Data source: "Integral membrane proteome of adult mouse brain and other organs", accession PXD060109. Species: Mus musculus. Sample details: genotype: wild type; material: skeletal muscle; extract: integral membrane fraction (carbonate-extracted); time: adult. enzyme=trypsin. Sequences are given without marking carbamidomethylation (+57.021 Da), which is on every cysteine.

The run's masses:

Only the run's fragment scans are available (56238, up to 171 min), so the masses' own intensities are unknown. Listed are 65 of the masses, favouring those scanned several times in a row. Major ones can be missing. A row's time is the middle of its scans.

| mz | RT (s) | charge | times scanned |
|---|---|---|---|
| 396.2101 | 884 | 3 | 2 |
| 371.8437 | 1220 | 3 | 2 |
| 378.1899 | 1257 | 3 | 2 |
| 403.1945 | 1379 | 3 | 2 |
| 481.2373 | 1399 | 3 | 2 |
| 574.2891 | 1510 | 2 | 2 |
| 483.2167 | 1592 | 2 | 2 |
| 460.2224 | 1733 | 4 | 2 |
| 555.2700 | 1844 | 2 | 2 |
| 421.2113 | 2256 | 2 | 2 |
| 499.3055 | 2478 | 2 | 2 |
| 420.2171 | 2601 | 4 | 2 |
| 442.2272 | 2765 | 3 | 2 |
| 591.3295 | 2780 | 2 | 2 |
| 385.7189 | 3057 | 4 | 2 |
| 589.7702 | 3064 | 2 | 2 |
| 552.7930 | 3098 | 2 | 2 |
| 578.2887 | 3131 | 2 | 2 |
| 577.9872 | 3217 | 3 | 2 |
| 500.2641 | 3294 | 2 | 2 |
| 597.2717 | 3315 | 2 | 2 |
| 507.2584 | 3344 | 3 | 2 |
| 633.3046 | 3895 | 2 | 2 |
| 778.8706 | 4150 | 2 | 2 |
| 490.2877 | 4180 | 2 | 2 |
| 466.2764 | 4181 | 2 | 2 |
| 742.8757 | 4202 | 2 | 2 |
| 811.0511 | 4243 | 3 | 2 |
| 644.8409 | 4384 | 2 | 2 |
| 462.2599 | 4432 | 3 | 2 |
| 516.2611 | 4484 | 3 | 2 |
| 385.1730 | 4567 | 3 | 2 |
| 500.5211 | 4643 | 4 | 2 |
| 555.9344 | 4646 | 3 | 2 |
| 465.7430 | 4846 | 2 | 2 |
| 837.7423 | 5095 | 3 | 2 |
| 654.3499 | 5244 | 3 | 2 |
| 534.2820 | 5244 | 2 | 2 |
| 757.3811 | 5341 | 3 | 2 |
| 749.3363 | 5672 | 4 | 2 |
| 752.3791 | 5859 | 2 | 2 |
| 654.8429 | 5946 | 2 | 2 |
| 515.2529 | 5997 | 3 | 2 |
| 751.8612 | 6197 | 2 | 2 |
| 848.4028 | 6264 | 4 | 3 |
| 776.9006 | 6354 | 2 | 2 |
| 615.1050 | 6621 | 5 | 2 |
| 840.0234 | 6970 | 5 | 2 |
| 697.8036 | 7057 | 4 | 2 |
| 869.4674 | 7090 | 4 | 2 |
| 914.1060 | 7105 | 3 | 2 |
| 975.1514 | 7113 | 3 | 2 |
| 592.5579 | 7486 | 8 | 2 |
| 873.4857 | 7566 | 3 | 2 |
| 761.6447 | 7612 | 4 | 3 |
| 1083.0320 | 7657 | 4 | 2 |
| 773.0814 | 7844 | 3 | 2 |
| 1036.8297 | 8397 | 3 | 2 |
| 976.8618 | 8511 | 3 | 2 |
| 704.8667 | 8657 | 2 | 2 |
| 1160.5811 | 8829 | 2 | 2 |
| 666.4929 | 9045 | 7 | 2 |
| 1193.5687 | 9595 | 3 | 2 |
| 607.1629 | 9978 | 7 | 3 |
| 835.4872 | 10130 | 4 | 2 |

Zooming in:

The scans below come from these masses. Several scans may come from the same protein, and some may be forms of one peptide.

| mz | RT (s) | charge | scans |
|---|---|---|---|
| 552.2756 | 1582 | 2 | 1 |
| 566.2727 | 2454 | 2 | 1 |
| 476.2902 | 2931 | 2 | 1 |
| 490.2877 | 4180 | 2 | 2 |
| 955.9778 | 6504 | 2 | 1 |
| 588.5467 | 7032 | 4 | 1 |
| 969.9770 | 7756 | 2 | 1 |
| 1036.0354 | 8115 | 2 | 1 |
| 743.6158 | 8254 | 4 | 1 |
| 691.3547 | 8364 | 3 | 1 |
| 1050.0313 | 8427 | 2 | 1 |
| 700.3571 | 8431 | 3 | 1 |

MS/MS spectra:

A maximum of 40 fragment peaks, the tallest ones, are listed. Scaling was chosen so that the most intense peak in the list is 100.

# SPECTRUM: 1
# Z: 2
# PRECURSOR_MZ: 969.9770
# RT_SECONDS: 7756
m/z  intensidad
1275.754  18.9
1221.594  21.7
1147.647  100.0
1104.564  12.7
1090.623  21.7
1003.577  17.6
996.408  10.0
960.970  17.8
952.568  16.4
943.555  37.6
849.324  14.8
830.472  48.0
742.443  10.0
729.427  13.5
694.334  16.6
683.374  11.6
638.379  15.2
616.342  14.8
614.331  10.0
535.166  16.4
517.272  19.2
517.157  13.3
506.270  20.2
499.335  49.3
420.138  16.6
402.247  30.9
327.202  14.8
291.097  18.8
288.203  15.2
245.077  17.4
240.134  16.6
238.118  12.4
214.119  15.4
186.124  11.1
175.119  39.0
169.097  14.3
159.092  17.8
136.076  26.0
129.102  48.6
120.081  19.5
Peak labels:
120.081	F immonium
175.119	y_1
186.124	internal KG
245.077	internal DE
291.097	b_2
402.247	y_3
420.138	b_3
517.157	b_4-H2O
517.272	y_4
535.166	b_4
616.342	y_5
638.379	y_11^2
729.427	y_6
830.472	y_7
849.324	b_7
943.555	y_8
960.970	prec-H2O^2
1090.623	y_9
1147.647	y_10
1275.754	y_11
Hits:
1) [Formyl]-FDEDEKGFITIVDVQR (90%)

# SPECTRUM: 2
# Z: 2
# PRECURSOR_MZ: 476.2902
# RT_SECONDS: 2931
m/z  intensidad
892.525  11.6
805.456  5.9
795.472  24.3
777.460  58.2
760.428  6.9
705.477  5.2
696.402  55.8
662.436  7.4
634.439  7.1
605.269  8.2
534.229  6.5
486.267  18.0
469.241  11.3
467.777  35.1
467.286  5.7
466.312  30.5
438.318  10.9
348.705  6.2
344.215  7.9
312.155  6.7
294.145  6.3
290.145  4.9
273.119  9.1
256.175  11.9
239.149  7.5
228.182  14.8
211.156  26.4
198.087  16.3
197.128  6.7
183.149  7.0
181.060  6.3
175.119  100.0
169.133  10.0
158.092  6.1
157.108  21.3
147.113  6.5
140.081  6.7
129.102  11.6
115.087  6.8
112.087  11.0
Peak labels:
112.087	R-NH3 immonium
157.108	y_1-H2O
158.092	y_1-NH3
169.133	internal VP-CO
175.119	y_1
197.128	internal VP
228.182	a_2
239.149	b_2-NH3
256.175	b_2
273.119	y_2-NH3
290.145	y_2
312.155	internal PVD
348.705	y_6^2
438.318	a_4
466.312	b_4
467.286	prec-H2O^2
467.777	prec-NH3^2
469.241	y_4-NH3
486.267	y_4
634.439	a_6
662.436	b_6
696.402	y_6
760.428	b_7-NH3
777.460	b_7
795.472	y_7
Hits:
1) RVPIPVDR (99%)

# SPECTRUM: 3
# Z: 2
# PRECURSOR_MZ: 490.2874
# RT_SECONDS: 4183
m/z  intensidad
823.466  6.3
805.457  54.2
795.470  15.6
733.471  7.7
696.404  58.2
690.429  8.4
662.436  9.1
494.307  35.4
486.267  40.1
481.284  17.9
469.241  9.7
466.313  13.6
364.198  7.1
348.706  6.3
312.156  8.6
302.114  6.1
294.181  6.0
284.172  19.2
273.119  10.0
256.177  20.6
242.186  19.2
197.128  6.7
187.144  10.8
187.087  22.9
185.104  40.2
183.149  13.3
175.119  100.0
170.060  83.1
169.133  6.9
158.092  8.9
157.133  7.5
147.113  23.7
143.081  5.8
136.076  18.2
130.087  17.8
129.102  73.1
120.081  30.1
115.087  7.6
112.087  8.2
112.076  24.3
Relative to scan 2, the neutral mass is about 27.99 Da heavier. Recurring here: scan 2's y_1, y_4, y_6, y_6^2 and y_7. Moved by the same mass: that scan's b_2 to 284.172, b_4 to 494.307, b_6 to 690.429, b_7 to 805.457.
Peak labels:
112.087	R-NH3 immonium
158.092	y_1-NH3
169.133	internal VP-CO
175.119	y_1
185.104	b_1
197.128	internal VP
256.177	a_2
273.119	y_2-NH3
284.172	b_2
312.156	internal PVD
348.706	y_6^2
364.198	b_3-NH3
466.313	a_4
469.241	y_4-NH3
481.284	prec-H2O^2
486.267	y_4
494.307	b_4
662.436	a_6
690.429	b_6
696.404	y_6
795.470	y_7
805.457	b_7
Hits:
1) [Formyl]-RVPIPVDR (85%)

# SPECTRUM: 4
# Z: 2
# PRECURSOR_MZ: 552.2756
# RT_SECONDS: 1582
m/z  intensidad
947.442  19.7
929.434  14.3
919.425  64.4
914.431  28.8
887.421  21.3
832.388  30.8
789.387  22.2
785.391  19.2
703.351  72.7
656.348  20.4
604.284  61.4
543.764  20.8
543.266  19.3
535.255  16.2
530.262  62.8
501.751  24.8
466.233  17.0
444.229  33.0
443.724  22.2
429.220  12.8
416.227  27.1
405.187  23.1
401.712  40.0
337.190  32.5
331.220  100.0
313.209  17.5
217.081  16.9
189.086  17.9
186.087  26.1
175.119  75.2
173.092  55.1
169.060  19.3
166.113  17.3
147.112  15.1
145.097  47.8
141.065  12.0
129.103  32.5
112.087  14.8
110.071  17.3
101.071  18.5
Peak labels:
112.087	R-NH3 immonium
145.097	a_2
173.092	b_2
175.119	y_1
313.209	y_2-H2O
331.220	y_2
337.190	y_5^2
401.712	y_6^2
429.220	y_3-NH3
466.233	y_7^2
501.751	y_8^2
543.266	prec-H2O^2
543.764	prec-NH3^2
656.348	y_5-NH3
785.391	y_6-NH3
914.431	y_7-NH3
929.434	b_8
Hits:
1) TAEENLDRR (95%)

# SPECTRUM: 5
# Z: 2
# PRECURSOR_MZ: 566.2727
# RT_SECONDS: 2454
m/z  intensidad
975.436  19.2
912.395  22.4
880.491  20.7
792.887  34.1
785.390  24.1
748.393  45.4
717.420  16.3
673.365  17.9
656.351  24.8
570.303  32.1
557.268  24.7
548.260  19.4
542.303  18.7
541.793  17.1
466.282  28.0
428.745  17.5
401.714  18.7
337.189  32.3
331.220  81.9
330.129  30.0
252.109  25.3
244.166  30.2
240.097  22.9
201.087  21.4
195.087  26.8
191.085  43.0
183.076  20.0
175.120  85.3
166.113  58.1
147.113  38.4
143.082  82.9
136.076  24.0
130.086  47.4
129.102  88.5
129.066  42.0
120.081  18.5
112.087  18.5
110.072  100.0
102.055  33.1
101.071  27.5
Against scan 4, the neutral mass is about 27.99 Da heavier. Shared peaks include that scan's y_1, y_2, y_5^2 and y_6^2. Moved by the same mass: scan 4's b_2 to 201.087.
Peak labels:
102.055	a_1
112.087	R-NH3 immonium
175.120	y_1
183.076	b_2-H2O
201.087	b_2
330.129	b_3
331.220	y_2
337.189	y_5^2
401.714	y_6^2
542.303	y_4-NH3
557.268	prec-H2O^2
656.351	y_5-NH3
673.365	y_5
785.390	y_6-NH3
Hits:
1) [Formyl]-TAEENLDRR (85%)

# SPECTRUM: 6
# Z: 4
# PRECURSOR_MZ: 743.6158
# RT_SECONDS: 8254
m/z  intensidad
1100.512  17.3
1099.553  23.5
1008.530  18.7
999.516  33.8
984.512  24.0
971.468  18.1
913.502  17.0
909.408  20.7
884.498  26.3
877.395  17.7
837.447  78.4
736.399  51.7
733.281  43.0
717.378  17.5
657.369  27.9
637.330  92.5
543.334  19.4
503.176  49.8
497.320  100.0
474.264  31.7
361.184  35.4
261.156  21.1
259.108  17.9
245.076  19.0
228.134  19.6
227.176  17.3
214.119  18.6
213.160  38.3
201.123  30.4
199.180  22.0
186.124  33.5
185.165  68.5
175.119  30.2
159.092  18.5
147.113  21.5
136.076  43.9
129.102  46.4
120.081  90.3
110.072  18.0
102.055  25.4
Peak labels:
102.055	E immonium
110.072	H immonium
129.102	y_1-H2O
147.113	y_1
185.165	a_2
213.160	b_2
261.156	y_2
717.378	y_6
971.468	y_16^2
Hits:
1) VLESINVQM[Oxidation]DENTLHEILCEVDLNK (90%)

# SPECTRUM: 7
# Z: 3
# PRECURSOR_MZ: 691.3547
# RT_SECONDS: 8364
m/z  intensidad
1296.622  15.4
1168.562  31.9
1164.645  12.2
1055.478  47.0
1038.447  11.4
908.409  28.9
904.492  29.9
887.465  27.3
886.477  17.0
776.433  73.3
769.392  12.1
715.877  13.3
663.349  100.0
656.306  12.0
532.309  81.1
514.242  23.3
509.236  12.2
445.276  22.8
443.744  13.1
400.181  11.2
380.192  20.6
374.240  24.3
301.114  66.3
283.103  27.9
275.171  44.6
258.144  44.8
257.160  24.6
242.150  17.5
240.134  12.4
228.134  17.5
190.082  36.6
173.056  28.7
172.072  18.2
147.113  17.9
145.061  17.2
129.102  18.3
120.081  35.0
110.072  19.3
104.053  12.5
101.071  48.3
Peak labels:
101.071	Q immonium
104.053	M immonium
110.072	H immonium
120.081	F immonium
129.102	y_1-H2O
145.061	a_2
147.113	y_1
173.056	b_2
228.134	internal QV
242.150	internal LQ
257.160	y_2-H2O
258.144	y_2-NH3
275.171	y_2
283.103	b_3-H2O
301.114	b_3
374.240	y_3
380.192	internal ELH
400.181	b_4
443.744	y_8-H2O^2
445.276	y_4
509.236	internal ELHE
532.309	y_5
663.349	y_6
715.877	y_12^2
776.433	y_7
886.477	y_15^2
887.465	y_8-NH3
904.492	y_8
908.409	b_8
1038.447	b_9-NH3
1055.478	b_9
1164.645	y_10
1168.562	b_10
1296.622	b_11
Hits:
1) N[Deamidated]GQVELHEFLQLMSAVQK (95%)

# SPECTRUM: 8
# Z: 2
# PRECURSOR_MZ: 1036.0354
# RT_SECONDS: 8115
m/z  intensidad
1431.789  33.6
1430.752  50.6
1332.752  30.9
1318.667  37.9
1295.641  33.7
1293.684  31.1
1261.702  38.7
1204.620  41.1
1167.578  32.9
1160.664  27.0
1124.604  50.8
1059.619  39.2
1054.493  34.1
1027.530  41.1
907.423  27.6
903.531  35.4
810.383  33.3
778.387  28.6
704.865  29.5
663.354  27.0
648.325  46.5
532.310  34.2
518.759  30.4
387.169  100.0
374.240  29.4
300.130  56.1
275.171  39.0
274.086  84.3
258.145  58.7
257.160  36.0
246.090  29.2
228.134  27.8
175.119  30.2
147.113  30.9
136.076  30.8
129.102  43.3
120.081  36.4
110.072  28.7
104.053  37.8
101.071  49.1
Relative to scan 7, this peptide measures about 0.99 Da lighter. Shared peaks include scan 7's y_1, y_2, y_3, y_5 and y_6. Moved by the same mass: scan 7's b_3 to 300.130, b_8 to 907.423, b_9 to 1054.493, b_10 to 1167.578, b_11 to 1295.641.
Peak labels:
101.071	Q immonium
104.053	M immonium
110.072	H immonium
120.081	F immonium
129.102	y_1-H2O
147.113	y_1
228.134	internal QV
257.160	y_2-H2O
258.145	y_2-NH3
275.171	y_2
300.130	b_3
374.240	y_3
532.310	y_5
648.325	b_11^2
663.354	y_6
704.865	b_12^2
778.387	b_7
907.423	b_8
1027.530	prec-NH3^2
1054.493	b_9
1167.578	b_10
1293.684	y_11
1295.641	b_11
1430.752	y_12
Hits:
1) NGQVELHEFLQLMSAVQK (99%)

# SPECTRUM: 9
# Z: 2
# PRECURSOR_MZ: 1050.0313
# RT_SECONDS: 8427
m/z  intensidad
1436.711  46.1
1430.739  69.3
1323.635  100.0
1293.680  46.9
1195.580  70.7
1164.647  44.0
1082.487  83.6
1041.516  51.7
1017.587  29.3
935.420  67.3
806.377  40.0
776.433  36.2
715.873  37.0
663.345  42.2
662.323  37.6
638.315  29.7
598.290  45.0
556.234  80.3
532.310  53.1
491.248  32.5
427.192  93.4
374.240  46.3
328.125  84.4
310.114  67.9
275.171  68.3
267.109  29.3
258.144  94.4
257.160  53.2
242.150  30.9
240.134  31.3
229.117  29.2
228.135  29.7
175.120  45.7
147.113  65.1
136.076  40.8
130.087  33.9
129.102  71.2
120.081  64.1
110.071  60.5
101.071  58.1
Compared with scan 8, the neutral mass is about 27.99 Da heavier. Recurring here: scan 8's y_1, y_2, y_3, y_5, y_6, y_11 and y_12. Shifted by that mass: scan 8's b_3 to 328.125, b_7 to 806.377, b_8 to 935.420, b_9 to 1082.487, b_10 to 1195.580.
Peak labels:
101.071	Q immonium
110.071	H immonium
120.081	F immonium
129.102	y_1-H2O
130.087	y_1-NH3
147.113	y_1
228.135	internal QV
229.117	internal VE
242.150	internal LQ
257.160	y_2-H2O
258.144	y_2-NH3
267.109	internal HE
275.171	y_2
310.114	b_3-H2O
328.125	b_3
374.240	y_3
427.192	b_4
532.310	y_5
556.234	b_5
598.290	b_10^2
662.323	b_11^2
663.345	y_6
715.873	y_12^2
776.433	y_7
806.377	b_7
935.420	b_8
1017.587	y_9
1041.516	prec-NH3^2
1082.487	b_9
1164.647	y_10
1195.580	b_10
1293.680	y_11
1323.635	b_11
1430.739	y_12
1436.711	b_12
Hits:
1) [Formyl]-NGQVELHEFLQLMSAVQK (80%)

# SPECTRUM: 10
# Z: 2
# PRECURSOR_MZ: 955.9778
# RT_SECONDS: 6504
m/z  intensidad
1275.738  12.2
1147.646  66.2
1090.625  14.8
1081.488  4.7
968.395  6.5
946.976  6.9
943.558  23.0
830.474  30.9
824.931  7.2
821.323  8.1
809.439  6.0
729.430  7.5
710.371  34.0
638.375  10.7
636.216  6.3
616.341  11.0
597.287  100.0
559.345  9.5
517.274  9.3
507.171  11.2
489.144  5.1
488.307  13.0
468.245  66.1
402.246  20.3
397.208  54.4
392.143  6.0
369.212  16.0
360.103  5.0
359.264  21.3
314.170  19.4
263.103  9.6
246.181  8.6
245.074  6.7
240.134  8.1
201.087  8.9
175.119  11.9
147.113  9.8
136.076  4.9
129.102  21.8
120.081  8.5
Compared with scan 1, this peptide measures about 28.00 Da lighter. Recurring here: that scan's y_5, y_6, y_7, y_8, y_9, y_10, y_11 and y_11^2. Moved by the same mass: that scan's b_2 to 263.103, b_3 to 392.143, b_4 to 507.171.
Peak labels:
120.081	F immonium
175.119	y_1
245.074	internal DE
263.103	b_2
314.170	internal VDV
360.103	internal DED
392.143	b_3
402.246	y_3
489.144	internal DEDE
507.171	b_4
517.274	y_4
616.341	y_5
636.216	b_5
638.375	y_11^2
729.430	y_6
824.931	y_14^2
830.474	y_7
943.558	y_8
946.976	prec-H2O^2
968.395	b_8
1081.488	b_9
1090.625	y_9
1147.646	y_10
1275.738	y_11
Hits:
1) FDEDEKGFITIVDVQR (99%)

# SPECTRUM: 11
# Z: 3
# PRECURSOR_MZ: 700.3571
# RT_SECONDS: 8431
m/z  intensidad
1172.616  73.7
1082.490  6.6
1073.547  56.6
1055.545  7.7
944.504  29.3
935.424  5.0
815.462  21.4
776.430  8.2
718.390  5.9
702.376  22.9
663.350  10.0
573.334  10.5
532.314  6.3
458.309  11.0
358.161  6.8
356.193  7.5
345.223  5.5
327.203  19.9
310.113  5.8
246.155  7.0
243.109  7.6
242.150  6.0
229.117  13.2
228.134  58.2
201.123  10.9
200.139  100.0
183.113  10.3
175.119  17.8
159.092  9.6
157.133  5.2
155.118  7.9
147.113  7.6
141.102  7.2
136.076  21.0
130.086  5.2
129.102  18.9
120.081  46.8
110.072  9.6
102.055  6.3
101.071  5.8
Peak labels:
101.071	Q immonium
102.055	E immonium
110.072	H immonium
120.081	F immonium
129.102	y_1-H2O
130.086	y_1-NH3
147.113	y_1
310.113	b_3-H2O
532.314	y_5
663.350	y_6
776.430	y_7
935.424	b_8
1082.490	b_9
Hits:
1) [Formyl]-NGQVELHEFLQLMSAVQK (30%)

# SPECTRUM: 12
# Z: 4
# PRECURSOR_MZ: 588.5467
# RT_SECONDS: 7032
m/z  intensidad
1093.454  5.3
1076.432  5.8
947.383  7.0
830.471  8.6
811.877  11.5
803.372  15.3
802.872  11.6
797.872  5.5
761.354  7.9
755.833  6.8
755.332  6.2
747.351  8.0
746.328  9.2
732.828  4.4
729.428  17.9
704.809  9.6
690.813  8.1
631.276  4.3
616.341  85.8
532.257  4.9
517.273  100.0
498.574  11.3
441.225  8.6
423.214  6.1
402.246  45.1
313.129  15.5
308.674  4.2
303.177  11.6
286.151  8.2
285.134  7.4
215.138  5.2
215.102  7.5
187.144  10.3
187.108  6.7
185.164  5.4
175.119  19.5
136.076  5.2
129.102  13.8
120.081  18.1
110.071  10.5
Against scan 1, the neutral mass is about 412.22 Da heavier. The peaks in common include scan 1's y_1, y_3, y_4, y_5, y_6 and y_7. Moved by the same mass: scan 1's b_4 to 947.383 (b_7 here).
Peak labels:
110.071	H immonium
120.081	F immonium
175.119	y_1
187.108	internal VD-CO
187.144	internal IT-CO
215.102	internal VD
215.138	internal IT
285.134	a_2
286.151	y_2-NH3
303.177	y_2
308.674	y_5^2
313.129	b_2
402.246	y_3
423.214	b_3-H2O
441.225	b_3
517.273	y_4
616.341	y_5
631.276	b_10^2
704.809	b_11^2
729.428	y_6
761.354	b_12^2
802.872	b_13-H2O^2
803.372	b_13-H2O^2 iso1
811.877	b_13^2
830.471	y_7
947.383	b_7
1076.432	b_8
Hits:
1) [Formyl]-FHKFDEDEKGFITIVDVQR (85%)

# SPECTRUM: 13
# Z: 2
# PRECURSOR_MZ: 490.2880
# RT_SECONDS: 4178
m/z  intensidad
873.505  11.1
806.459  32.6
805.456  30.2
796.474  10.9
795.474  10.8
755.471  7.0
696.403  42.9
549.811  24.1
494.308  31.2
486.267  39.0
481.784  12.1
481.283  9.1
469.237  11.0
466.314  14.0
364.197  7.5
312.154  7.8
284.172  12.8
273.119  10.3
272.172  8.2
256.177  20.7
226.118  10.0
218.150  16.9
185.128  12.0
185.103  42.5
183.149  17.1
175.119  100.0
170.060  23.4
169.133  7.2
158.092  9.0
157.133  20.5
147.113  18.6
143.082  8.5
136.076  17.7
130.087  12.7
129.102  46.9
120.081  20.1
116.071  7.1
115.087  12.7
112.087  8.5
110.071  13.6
Same precursor as scan 3 and at about the same time. The peaks in common include scan 3's b_1, b_2, b_4, b_7, y_1, y_4, y_6 and y_7.
Peak labels:
112.087	R-NH3 immonium
158.092	y_1-NH3
175.119	y_1
185.103	b_1
256.177	a_2
273.119	y_2-NH3
284.172	b_2
312.154	internal PVD
364.197	b_3-NH3
466.314	a_4
469.237	y_4-NH3
481.283	prec-H2O^2
486.267	y_4
494.308	b_4
696.403	y_6
795.474	y_7
796.474	y_7 iso1
805.456	b_7
Hits:
1) [Formyl]-RVPIPVDR (90%)

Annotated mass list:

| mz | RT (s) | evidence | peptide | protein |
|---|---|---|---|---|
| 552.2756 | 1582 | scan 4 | TAEENLDRR | Gpd2 |
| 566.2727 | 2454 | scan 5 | [Formyl]-TAEENLDRR | Gpd2 |
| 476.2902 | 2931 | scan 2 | RVPIPVDR | Gpd2 |
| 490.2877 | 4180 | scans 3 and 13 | [Formyl]-RVPIPVDR | Gpd2 |
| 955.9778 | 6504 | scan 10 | FDEDEKGFITIVDVQR | Gpd2 |
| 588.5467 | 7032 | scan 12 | [Formyl]-FHKFDEDEKGFITIVDVQR | Gpd2 |
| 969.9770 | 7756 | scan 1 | [Formyl]-FDEDEKGFITIVDVQR | Gpd2 |
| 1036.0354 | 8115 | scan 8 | NGQVELHEFLQLMSAVQK | Gpd2 |
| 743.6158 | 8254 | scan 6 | VLESINVQM[Oxidation]DENTLHEILCEVDLNK | Gpd2 |
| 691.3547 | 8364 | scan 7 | N[Deamidated]GQVELHEFLQLMSAVQK | Gpd2 |
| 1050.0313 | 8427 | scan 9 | [Formyl]-NGQVELHEFLQLMSAVQK (uncertain) | Gpd2, if the peptide is right |
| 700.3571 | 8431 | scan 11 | [Formyl]-NGQVELHEFLQLMSAVQK (only a guess) | Gpd2, if the peptide is right |

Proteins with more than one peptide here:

- Scans 1, 2, 3, 4, 5, 6, 7, 8, 10, 12 and 13: 6 peptides of Glycerol-3-phosphate dehydrogenase, mitochondrial (Gpd2, Q64521). These scans cover residues 632-693 and 707-722 of its 727 residues. Scans 9 and 11 may belong here too.